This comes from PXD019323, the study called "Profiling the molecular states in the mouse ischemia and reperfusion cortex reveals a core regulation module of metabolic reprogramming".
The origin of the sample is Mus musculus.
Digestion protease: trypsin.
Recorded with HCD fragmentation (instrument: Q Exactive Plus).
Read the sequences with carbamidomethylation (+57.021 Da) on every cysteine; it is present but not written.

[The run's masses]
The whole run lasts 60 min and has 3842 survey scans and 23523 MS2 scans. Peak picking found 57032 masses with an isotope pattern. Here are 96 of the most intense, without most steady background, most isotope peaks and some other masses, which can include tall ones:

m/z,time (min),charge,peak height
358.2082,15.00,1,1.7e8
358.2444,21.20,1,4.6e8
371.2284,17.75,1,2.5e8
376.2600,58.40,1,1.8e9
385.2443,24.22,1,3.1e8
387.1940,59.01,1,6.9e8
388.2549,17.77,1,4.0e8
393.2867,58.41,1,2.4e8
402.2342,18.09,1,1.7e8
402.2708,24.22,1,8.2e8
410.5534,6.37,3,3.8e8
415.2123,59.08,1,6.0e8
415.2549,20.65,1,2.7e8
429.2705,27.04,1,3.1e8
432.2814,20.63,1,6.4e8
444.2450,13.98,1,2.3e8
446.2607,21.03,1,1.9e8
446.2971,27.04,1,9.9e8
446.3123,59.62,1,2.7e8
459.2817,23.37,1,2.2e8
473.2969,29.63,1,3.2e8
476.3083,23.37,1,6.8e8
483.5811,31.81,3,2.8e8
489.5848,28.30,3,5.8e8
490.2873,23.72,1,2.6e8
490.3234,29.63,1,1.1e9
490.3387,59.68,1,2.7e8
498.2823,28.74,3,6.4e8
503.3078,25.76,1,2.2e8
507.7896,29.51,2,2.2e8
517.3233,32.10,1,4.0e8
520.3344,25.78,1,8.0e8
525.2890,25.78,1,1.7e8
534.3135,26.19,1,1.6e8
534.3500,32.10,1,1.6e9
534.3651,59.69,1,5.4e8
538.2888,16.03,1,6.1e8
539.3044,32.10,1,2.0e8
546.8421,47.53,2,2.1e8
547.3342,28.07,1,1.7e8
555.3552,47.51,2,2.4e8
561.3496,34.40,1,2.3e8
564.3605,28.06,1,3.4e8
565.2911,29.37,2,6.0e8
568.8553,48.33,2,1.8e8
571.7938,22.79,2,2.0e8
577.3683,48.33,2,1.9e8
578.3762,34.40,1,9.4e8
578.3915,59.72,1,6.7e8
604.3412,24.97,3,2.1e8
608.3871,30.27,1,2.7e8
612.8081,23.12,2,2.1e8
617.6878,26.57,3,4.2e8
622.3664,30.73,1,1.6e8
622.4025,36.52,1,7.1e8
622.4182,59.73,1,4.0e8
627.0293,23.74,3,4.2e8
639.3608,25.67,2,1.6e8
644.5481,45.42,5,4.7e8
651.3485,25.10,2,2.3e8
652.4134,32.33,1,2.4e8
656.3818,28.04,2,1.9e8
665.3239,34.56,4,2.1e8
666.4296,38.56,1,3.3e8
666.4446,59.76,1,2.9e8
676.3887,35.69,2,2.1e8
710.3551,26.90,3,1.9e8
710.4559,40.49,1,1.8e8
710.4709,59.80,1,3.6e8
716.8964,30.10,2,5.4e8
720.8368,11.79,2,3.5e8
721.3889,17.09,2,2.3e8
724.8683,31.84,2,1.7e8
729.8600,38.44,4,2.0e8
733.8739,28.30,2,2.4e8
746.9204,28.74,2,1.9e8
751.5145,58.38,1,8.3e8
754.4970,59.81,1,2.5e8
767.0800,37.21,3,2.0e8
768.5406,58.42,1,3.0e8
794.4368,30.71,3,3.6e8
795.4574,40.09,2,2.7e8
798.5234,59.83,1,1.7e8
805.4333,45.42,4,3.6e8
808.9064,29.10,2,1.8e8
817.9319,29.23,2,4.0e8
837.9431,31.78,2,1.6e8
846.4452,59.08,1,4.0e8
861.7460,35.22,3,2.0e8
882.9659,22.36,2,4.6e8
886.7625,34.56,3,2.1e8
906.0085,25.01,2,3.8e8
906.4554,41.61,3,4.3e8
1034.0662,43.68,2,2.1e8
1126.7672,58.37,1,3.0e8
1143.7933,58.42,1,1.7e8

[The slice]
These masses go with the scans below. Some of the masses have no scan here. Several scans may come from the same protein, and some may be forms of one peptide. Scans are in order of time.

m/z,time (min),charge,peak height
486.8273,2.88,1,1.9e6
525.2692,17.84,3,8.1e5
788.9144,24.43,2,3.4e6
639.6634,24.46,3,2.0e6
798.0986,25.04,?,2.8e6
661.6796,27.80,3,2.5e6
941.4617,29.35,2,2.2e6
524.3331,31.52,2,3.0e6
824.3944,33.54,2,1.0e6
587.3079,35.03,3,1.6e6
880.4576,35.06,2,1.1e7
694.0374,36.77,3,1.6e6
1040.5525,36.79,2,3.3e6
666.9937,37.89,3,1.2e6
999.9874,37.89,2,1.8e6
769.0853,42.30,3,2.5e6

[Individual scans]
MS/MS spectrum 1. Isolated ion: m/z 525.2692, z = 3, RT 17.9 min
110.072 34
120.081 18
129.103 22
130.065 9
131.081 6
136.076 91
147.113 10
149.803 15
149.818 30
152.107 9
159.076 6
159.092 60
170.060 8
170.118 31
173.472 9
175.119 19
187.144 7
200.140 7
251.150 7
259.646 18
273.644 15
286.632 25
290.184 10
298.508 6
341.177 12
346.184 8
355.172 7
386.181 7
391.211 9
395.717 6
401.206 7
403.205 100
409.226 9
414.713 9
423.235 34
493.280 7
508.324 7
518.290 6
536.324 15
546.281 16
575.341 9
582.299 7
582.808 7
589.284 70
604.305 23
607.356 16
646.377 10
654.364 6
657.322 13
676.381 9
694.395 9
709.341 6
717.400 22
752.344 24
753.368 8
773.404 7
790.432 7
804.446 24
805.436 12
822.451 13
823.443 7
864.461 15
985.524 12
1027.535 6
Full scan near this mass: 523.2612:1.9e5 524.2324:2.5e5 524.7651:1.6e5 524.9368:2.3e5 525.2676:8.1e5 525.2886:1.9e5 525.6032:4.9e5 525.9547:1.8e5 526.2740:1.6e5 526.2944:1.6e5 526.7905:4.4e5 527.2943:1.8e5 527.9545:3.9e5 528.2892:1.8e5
Marked peaks: y1 +R at 175.119, y3 +GN at 346.184, y4 +G at 403.205, y5 +W at 589.284, y6 +Y at 752.344, b3 +AK[+86.0368]H at 423.235, b4 +L at 536.324, b5 +A at 607.356, b6 +S at 694.395, b7 +Q at 822.451, b8 +Y at 985.524, y4-NH3 at 386.181, y5-NH3++ at 286.632, b6-H2O at 676.381, b7-H2O at 804.446, b7-NH3 at 805.436, a4 at 508.324, int AS-CO at 131.081, int AS at 159.076, int HL at 251.150, imm H at 110.072, imm Y at 136.076, imm W at 159.092
Peptide call: AK[+86.0368]HLASQYWGGNR
Reliability: 0.90
Could also be: none found
Source protein: TBC1 domain family member 9B (Tbc1d9b, Q5SVR0)

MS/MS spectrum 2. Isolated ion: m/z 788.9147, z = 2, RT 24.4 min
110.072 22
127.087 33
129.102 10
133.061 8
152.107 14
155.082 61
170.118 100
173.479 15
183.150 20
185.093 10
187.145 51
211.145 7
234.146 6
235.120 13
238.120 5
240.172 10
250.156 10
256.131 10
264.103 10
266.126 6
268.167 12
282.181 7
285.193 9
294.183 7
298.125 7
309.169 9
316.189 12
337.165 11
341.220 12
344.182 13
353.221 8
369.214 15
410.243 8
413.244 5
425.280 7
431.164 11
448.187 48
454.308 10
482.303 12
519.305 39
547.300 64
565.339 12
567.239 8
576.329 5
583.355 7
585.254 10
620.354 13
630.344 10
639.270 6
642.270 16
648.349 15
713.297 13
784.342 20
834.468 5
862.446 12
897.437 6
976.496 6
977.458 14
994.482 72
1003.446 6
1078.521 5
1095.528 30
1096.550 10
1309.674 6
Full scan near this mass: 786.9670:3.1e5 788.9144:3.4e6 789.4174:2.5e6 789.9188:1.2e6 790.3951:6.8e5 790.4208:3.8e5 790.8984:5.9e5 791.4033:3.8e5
Marked peaks: y1 +N at 133.061, y2 +M at 264.103, y4 +PS at 448.187, y5 +H at 585.254, y6 +G at 642.270, y7 +A at 713.297, y8 +A at 784.342, y9 +I at 897.437, y10 +P at 994.482, y11 +T at 1095.528, y12 +K[+86.0368] at 1309.674, b2 +GP at 155.082, b3 +L at 268.167, b4 +K[+86.0368] at 482.303, b5 +T at 583.355, y4-NH3 at 431.164, y5-H2O at 567.239, y10-NH3 at 977.458, b3-H2O at 250.156, b5-H2O at 565.339, a2 at 127.087, a3 at 240.172, a4 at 454.308, int PL-CO at 183.150, int PS at 185.093, int PL at 211.145, int HP at 235.120, int AGH at 266.126, int PIA at 282.181, int K[+86.0368]T at 316.189, int AAGH at 337.165, int PIAA at 353.221, int PIAAG at 410.243, int K[+86.0368]TP at 413.244, int PLK[+86.0368] at 425.280, int PIAAGH at 547.300, imm H at 110.072
Peptide call: GPLK[+86.0368]TPIAAGHPSMN
Reliability: 0.90
Could also be: none found
Source protein: Isocitrate dehydrogenase [NAD] subunit alpha, mitochondrial (Idh3a, Q9D6R2)

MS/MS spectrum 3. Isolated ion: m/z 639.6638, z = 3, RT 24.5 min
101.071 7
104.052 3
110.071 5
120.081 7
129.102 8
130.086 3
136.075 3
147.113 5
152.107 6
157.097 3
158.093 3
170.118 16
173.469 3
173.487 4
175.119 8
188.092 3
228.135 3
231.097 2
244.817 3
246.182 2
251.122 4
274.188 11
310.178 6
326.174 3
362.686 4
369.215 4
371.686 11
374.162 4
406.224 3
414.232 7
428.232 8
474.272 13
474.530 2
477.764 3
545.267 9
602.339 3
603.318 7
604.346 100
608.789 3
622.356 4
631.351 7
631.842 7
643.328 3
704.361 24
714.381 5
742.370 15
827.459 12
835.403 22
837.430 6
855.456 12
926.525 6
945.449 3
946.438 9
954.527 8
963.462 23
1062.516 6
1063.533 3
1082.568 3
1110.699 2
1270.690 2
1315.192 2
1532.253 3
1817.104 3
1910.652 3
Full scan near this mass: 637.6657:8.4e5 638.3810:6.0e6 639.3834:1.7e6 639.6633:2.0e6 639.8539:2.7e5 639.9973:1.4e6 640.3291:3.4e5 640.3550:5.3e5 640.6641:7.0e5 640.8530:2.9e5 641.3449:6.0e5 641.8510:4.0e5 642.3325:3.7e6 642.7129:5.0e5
Marked peaks: y1 +R at 175.119, y2 +V at 274.188, y4 +AE at 474.272, y5 +E at 603.318, y6 +T at 704.361, y7 +M at 835.403, y8 +Q at 963.462, y9 +V at 1062.516, b3 +GCR at 374.162, b6 +PGK[+86.0368] at 742.370, b6++ at 371.686, b7 +I at 855.456, b7++ at 428.232, b8 +V at 954.527, b8++ at 477.764, b9 +Q at 1082.568, y1-NH3 at 158.093, y8-H2O at 945.449, y8-NH3 at 946.438, b6-H2O++ at 362.686, a7 at 827.459, a8 at 926.525, int VQ at 228.135, int TE at 231.097, int PGK[+86.0368] at 369.215, imm Q at 101.071, imm M at 104.052
Peptide call: GCRPGK[+86.0368]IVQMTEAEVR
Reliability: 0.90
Could also be: none found
Source protein: Serine/threonine-protein phosphatase PP1-beta catalytic subunit (Ppp1cb, P62141)

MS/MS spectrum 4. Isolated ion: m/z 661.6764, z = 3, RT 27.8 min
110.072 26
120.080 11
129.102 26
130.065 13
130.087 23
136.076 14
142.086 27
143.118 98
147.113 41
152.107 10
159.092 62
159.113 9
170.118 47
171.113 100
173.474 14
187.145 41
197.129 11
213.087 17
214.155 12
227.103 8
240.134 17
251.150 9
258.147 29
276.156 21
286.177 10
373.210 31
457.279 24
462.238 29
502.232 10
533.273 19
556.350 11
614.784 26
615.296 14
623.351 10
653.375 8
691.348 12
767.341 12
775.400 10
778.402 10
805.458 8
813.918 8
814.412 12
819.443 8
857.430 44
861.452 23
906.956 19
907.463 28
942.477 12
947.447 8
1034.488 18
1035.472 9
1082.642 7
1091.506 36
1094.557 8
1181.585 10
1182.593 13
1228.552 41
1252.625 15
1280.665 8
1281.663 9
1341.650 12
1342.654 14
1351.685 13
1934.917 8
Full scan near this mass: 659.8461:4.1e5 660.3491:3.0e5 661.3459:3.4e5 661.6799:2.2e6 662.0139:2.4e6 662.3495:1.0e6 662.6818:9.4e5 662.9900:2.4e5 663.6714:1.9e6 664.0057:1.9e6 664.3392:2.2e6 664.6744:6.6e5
Marked peaks: y1 +K at 147.113, y2 +E at 276.156, y3 +W at 462.238, y4 +A at 533.273, y6 +LE at 775.400, y8 +GD at 947.447, y9 +S at 1034.488, y10 +G at 1091.506, y11 +H at 1228.552, y11++ at 614.784, y12 +L at 1341.650, y13++ +K[+86.0368] at 778.402, y14++ +A at 813.918, y15++ +S at 857.430, y16++ +V at 906.956, y17++ +A at 942.477, b2 +VA at 171.113, y1-H2O at 129.102, y1-NH3 at 130.087, y2-H2O at 258.147, a2 at 143.118, int LH at 251.150, int AK[+86.0368] at 286.177, int SAK[+86.0368] at 373.210, imm H at 110.072, imm W at 159.092, y14++ M+1 at 814.412, y16++ M+1 at 907.463, y12 M+1 at 1342.654
Peptide call: VAVSAK[+86.0368]LHGSGDLEAWEK
Reliability: 0.90
Could also be: none found
Source protein: Cytosol aminopeptidase (Lap3, Q9CPY7)

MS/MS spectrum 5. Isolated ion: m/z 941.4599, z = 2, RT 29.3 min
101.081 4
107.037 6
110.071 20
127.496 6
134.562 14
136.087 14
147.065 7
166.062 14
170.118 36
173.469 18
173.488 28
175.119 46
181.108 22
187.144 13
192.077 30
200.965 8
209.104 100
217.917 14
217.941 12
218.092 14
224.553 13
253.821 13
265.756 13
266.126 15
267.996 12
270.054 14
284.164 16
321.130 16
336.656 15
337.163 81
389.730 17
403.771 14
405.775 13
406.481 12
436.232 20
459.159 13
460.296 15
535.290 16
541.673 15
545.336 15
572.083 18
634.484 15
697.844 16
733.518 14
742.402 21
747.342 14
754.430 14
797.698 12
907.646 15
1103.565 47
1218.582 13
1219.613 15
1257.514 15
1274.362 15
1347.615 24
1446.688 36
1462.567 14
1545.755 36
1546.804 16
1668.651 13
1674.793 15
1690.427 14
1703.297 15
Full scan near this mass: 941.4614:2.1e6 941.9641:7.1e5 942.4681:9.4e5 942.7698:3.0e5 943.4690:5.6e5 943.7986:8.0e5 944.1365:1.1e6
Marked peaks: y1 +R at 175.119, y3 +AK[+86.0368] at 460.296, y5 +FF at 754.430, y8 +GYE at 1103.565, y9 +D at 1218.582, y10 +E at 1347.615, y11 +V at 1446.688, y12 +V at 1545.755, b2 +AH at 209.104, b3 +Q at 337.163, b4 +V at 436.232, b5 +V at 535.290, b13++ at 747.342, a2 at 181.108, int HQ at 266.126, imm H at 110.071
Peptide call: AHQVVEDGYEFFAK[+86.0368]R
Reliability: 0.90
Could also be: none found
Source protein: Serine/threonine-protein phosphatase PP1-beta catalytic subunit (Ppp1cb, P62141) (or a close relative)

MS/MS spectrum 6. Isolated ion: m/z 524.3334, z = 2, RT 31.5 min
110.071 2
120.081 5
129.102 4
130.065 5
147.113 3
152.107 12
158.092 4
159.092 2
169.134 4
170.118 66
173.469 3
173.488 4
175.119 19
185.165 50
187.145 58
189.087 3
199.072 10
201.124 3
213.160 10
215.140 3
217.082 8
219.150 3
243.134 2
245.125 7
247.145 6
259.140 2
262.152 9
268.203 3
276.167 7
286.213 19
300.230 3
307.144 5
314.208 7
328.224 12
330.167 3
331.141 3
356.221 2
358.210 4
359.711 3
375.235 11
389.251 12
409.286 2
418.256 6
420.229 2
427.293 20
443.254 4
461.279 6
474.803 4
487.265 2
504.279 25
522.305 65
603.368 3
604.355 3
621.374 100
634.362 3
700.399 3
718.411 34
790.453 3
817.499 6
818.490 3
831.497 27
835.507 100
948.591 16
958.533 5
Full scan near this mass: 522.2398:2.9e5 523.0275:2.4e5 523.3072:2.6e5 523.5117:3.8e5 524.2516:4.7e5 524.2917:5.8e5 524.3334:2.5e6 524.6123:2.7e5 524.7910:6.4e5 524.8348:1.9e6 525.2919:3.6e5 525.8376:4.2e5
Marked peaks: y1 +R at 175.119, y2 +S at 262.152, y3 +L at 375.235, y4 +F at 522.305, y5 +V at 621.374, y6 +K[+86.0368] at 835.507, y6++ at 418.256, y7 +L at 948.591, y7++ at 474.803, b2 +VL at 213.160, b3 +K[+86.0368] at 427.293, y1-NH3 at 158.092, y2-NH3 at 245.125, y3-NH3 at 358.210, y5-H2O at 603.368, y6-H2O at 817.499, b3-H2O at 409.286, a2 at 185.165, int LS at 201.124, int VF-CO at 219.150, int VF at 247.145, int K[+86.0368]V-CO at 286.213, int LK[+86.0368]-CO at 300.230, int K[+86.0368]V at 314.208, int LK[+86.0368] at 328.224, int K[+86.0368]VF at 461.279, imm F at 120.081
Peptide call: VLK[+86.0368]VFLSR
Reliability: 0.90
Could also be: none found
Source protein: Metabotropic glycine receptor (Gpr158, Q8C419)

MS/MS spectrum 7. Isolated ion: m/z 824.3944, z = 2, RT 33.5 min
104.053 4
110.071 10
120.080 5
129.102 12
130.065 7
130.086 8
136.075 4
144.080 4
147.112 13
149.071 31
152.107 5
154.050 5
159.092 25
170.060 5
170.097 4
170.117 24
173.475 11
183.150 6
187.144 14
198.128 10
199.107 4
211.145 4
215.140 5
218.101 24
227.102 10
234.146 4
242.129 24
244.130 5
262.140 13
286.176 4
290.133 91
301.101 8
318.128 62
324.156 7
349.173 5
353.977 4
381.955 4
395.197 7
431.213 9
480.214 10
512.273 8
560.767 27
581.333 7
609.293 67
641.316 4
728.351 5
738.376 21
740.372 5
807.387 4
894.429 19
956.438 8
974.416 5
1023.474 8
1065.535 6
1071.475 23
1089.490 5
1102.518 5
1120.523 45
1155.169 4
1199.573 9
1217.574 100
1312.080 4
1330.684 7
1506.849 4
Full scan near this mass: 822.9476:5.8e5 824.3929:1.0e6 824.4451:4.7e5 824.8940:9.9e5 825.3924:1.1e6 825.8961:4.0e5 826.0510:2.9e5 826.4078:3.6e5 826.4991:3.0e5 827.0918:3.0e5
Marked peaks: y1 +K at 147.112, y2 +D at 262.140, y4 +SM at 480.214, y7 +AK[+86.0368]E at 894.429, y8 +E at 1023.474, y9 +P at 1120.523, y9++ at 560.767, y10 +P at 1217.574, y10++ at 609.293, b2 +WM at 318.128, b3 +I at 431.213, y1-H2O at 129.102, y1-NH3 at 130.086, y2-H2O at 244.130, y9-H2O at 1102.518, y10-H2O at 1199.573, b7-H2O at 807.387, a2 at 290.133, int IP-CO at 183.150, int PE-CO at 199.107, int IP at 211.145, int PE at 227.102, int AK[+86.0368] at 286.176, int PPE at 324.156, int PPEA at 395.197, int PEAK[+86.0368] at 512.273, int PEAK[+86.0368]E at 641.316, int PEAK[+86.0368]ES at 728.351, imm M at 104.053, imm W at 159.092
Peptide call: WMIPPEAK[+86.0368]ESMDK
Reliability: 0.90
Could also be: none found
Source protein: Isocitrate dehydrogenase [NAD] subunit alpha, mitochondrial (Idh3a, Q9D6R2)

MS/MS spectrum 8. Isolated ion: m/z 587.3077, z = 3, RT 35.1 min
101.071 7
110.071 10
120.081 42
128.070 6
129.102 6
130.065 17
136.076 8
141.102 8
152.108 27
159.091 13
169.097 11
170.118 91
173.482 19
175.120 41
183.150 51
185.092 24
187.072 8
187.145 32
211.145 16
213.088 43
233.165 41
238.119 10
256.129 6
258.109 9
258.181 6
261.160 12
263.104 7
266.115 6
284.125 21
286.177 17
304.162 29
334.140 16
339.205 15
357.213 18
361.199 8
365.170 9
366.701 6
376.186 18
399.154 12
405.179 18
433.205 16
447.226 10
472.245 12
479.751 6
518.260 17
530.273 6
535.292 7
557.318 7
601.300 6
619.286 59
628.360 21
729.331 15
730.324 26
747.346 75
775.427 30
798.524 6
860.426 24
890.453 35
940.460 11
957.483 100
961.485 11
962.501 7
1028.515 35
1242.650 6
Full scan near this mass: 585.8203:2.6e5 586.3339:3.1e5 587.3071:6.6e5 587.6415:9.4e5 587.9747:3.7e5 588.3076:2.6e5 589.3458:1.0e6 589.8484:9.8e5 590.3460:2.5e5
Marked peaks: y1 +R at 175.120, y2 +E at 304.162, y3 +E at 433.205, y4 +W at 619.286, y5 +Q at 747.346, y6 +I at 860.426, y7 +P at 957.483, y8 +A at 1028.515, y9 +K[+86.0368] at 1242.650, b2 +IF at 261.160, b3 +D at 376.186, b4 +A at 447.226, b5 +A at 518.260, b6++ +K[+86.0368] at 366.701, y5-H2O at 729.331, y5-NH3 at 730.324, y5-H2O++ at 365.170, y7-NH3 at 940.460, a2 at 233.165, int AP-CO at 141.102, int AP at 169.097, int PI-CO at 183.150, int DA at 187.072, int PI at 211.145, int DAA at 258.109, int AK[+86.0368]-CO at 258.181, int FD at 263.104, int AK[+86.0368] at 286.177, int FDA at 334.140, int PIQ at 339.205, int AAK[+86.0368] at 357.213, int FDAA at 405.179, int DAAK[+86.0368] at 472.245, imm Q at 101.071, imm F at 120.081, imm W at 159.091
Peptide call: IFDAAK[+86.0368]APIQWEER
Reliability: 0.90
Could also be: none found
Source protein: Isocitrate dehydrogenase [NAD] subunit alpha, mitochondrial (Idh3a, Q9D6R2)

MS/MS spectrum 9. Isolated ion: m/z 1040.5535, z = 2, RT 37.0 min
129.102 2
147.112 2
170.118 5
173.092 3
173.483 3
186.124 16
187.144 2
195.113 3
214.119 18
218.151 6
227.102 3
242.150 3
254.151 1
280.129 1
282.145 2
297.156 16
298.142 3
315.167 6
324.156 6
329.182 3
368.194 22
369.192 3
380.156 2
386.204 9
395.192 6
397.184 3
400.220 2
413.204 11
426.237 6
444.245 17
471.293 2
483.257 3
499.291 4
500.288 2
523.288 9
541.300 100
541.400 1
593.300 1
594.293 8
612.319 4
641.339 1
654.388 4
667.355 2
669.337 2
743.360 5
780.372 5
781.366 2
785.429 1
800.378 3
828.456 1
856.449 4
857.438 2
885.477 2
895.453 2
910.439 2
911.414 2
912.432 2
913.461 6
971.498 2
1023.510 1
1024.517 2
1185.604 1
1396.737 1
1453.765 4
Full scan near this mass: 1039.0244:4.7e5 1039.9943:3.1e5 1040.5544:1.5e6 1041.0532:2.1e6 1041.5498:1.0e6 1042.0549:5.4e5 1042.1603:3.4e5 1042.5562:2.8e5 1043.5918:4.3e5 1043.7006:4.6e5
Marked peaks: y1 +K at 147.112, y2 +A at 218.151, y4 +PE at 444.245, y5 +P at 541.300, y6 +I at 654.388, y7 +M at 785.429, y8 +W at 971.498, y12 at 1396.737, y13 +G at 1453.765, b2 +NV at 214.119, b3 +T at 315.167, b4 +A at 386.204, b5 +I at 499.291, b10 at 895.453, y1-H2O at 129.102, y3-H2O at 329.182, y4-H2O at 426.237, y5-H2O at 523.288, y11-H2O++ at 641.339, b3-H2O at 297.156, b3-NH3 at 298.142, b4-H2O at 368.194, a2 at 186.124, a5 at 471.293, int TA at 173.092, int PP at 195.113, int PE at 227.102, int IQ at 242.150, int PPE at 324.156, int PPEA at 395.192, int PGGK[+86.0368]W at 612.319, int PGGK[+86.0368]WM at 743.360
Peptide call: NVTAIQGPGGK[+86.0368]WMIPPEAK
Reliability: 0.90
Could also be: none found
Source protein: Isocitrate dehydrogenase [NAD] subunit alpha, mitochondrial (Idh3a, Q9D6R2)

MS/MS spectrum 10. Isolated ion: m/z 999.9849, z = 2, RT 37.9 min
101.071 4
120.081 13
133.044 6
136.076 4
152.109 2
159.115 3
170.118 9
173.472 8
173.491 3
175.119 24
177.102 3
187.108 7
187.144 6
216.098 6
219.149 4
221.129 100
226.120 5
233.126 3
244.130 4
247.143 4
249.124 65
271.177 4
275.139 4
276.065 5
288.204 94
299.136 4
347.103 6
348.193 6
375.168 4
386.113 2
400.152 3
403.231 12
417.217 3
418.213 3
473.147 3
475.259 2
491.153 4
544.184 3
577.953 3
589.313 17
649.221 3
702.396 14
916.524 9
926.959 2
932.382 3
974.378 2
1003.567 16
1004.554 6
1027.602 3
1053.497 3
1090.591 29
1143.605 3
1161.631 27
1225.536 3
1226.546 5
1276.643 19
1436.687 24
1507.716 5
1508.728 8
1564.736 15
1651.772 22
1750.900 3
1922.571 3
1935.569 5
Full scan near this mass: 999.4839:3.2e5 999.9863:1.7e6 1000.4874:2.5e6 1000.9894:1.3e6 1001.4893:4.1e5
Marked peaks: y1 +R at 175.119, y2 +I at 288.204, y3 +D at 403.231, y4 +W at 589.313, y5 +L at 702.396, y6 +K[+86.0368] at 916.524, y7 +S at 1003.567, y8 +S at 1090.591, y9 +A at 1161.631, y10 +D at 1276.643, y11 +C at 1436.687, y12 +A at 1507.716, y13 +G at 1564.736, y14 +S at 1651.772, b2 +TF at 249.124, b3 +V at 348.193, y2-NH3 at 271.177, y9-H2O at 1143.605, b4-H2O at 417.217, a2 at 221.129, int VS-CO at 159.115, int VS at 187.108, int SGA at 216.098, int FV-CO at 219.149, int VSG-H2O at 226.120, int VSG at 244.130, int FV at 247.143, int CD at 276.065, int ACD at 347.103, imm F at 120.081, imm C(cam) at 133.044, y12 M+1 at 1508.728
Peptide call: TFVSGACDASSK[+86.0368]LWDIR
Reliability: 0.90
Could also be: none found
Source protein: Guanine nucleotide-binding protein subunit beta-4 (Gnb4, P29387)

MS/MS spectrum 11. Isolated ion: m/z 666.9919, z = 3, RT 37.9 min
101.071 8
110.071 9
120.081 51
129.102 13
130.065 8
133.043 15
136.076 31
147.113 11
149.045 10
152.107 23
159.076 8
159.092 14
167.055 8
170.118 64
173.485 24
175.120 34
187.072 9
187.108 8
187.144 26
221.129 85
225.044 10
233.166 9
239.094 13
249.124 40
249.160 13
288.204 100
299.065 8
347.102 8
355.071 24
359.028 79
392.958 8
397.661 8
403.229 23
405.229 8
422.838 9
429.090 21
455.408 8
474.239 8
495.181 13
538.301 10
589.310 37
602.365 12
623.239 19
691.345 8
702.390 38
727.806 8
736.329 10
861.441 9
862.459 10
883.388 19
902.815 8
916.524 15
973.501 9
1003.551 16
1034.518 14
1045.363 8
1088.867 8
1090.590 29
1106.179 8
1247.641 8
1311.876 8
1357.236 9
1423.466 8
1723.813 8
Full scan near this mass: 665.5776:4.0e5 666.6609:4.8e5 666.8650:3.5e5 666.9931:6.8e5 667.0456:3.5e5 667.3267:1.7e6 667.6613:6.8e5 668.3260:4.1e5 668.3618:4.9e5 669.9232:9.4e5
Same neutral mass as scan 10, in a different charge state and at about the same time. Recurring here: that scan's y1, y2, y3, y4, y5, y6, y7 and y8.
Marked peaks: y1 +R at 175.120, y2 +I at 288.204, y3 +D at 403.229, y4 +W at 589.310, y5 +L at 702.390, y6 +K[+86.0368] at 916.524, y7 +S at 1003.551, y8 +S at 1090.590, b2 +TF at 249.124, b5-H2O at 474.239, a2 at 221.129, int AS at 159.076, int DA at 187.072, int VS at 187.108, int ACD at 347.102, imm F at 120.081, imm C(cam) at 133.043, imm W at 159.092
Peptide call: TFVSGACDASSK[+86.0368]LWDIR
Reliability: 0.90
Could also be: none found
Source protein: Guanine nucleotide-binding protein subunit beta-4 (Gnb4, P29387)

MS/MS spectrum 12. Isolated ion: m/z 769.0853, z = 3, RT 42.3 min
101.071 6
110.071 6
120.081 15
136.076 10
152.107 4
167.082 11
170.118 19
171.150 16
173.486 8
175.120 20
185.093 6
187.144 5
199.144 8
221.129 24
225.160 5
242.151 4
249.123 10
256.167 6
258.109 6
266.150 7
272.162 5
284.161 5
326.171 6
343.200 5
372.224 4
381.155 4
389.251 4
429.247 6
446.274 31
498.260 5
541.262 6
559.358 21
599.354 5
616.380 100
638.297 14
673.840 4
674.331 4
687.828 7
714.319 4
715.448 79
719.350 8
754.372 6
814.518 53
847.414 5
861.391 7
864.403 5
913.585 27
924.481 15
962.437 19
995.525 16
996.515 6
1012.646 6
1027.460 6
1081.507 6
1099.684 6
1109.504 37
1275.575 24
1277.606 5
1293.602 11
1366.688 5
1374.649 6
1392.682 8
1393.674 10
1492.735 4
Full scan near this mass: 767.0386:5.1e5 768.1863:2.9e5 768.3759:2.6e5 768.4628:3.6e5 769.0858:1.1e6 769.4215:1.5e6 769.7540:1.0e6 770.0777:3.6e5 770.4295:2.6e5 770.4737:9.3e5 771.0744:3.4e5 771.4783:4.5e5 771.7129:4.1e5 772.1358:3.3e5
Marked peaks: y1 +R at 175.120, y2 +K[+86.0368] at 389.251, y3 +G at 446.274, y4 +L at 559.358, y5 +G at 616.380, y6 +V at 715.448, y7 +V at 814.518, y8 +V at 913.585, y9 +V at 1012.646, y10 +S at 1099.684, b2 +TF at 249.123, b6 at 719.350, b7 +Q at 847.414, b8 +D at 962.437, b9 +F at 1109.504, b11 +PS at 1293.602, b12 +V at 1392.682, y2-NH3 at 372.224, y3-NH3 at 429.247, y5-NH3 at 599.354, b11-H2O at 1275.575, b11-H2O++ at 638.297, b12-H2O at 1374.649, b12-H2O++ at 687.828, a2 at 221.129, a9 at 1081.507, int PS-H2O at 167.082, int VV-CO at 171.150, int PS at 185.093, int VV at 199.144, int VVG at 256.167, int PSV-H2O at 266.150, int GK[+86.0368] at 272.162, int PSV at 284.161, int HQD at 381.155, imm Q at 101.071, imm H at 110.071, imm F at 120.081, imm Y at 136.076, b12 M+1 at 1393.674
Peptide call: TFYGLHQDFPSVVVVGLGK[+86.0368]R
Reliability: 0.90
Could also be: none found
Source protein: Cytosol aminopeptidase (Lap3, Q9CPY7)

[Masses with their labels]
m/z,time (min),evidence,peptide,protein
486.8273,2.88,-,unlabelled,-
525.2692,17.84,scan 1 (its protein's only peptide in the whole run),AK[+86.0368]HLASQYWGGNR,Tbc1d9b (rests on one peptide)
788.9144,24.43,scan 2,GPLK[+86.0368]TPIAAGHPSMN,Idh3a
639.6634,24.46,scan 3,GCRPGK[+86.0368]IVQMTEAEVR,Ppp1cb
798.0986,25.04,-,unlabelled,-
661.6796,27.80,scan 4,VAVSAK[+86.0368]LHGSGDLEAWEK,Lap3
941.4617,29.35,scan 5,AHQVVEDGYEFFAK[+86.0368]R,Ppp1cb (or a close relative)
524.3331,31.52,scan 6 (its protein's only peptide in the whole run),VLK[+86.0368]VFLSR,Gpr158 (rests on one peptide)
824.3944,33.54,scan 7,WMIPPEAK[+86.0368]ESMDK,Idh3a
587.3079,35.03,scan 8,IFDAAK[+86.0368]APIQWEER,Idh3a
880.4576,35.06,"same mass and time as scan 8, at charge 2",IFDAAK[+86.0368]APIQWEER,Idh3a
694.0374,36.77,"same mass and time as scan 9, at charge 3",NVTAIQGPGGK[+86.0368]WMIPPEAK,Idh3a
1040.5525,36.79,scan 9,NVTAIQGPGGK[+86.0368]WMIPPEAK,Idh3a
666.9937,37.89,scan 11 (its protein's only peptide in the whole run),TFVSGACDASSK[+86.0368]LWDIR,Gnb4 (rests on one peptide)
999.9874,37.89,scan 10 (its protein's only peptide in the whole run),TFVSGACDASSK[+86.0368]LWDIR,Gnb4 (rests on one peptide)
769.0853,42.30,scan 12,TFYGLHQDFPSVVVVGLGK[+86.0368]R,Lap3

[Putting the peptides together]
- Scans 2, 7, 8 and 9: 4 peptides of Isocitrate dehydrogenase [NAD] subunit alpha, mitochondrial (Idh3a, Q9D6R2). These scans cover residues 53-90 and 97-111 of its 366 residues.
- Scans 3 and 5: 2 peptides of Serine/threonine-protein phosphatase PP1-beta catalytic subunit (Ppp1cb, P62141). These scans cover residues 20-35 and 246-260 of its 327 residues. 1 of the peptides could also come from a close relative.
- Scans 4 and 12: 2 peptides of Cytosol aminopeptidase (Lap3, Q9CPY7). These scans cover residues 85-104 and 171-188 of its 519 residues.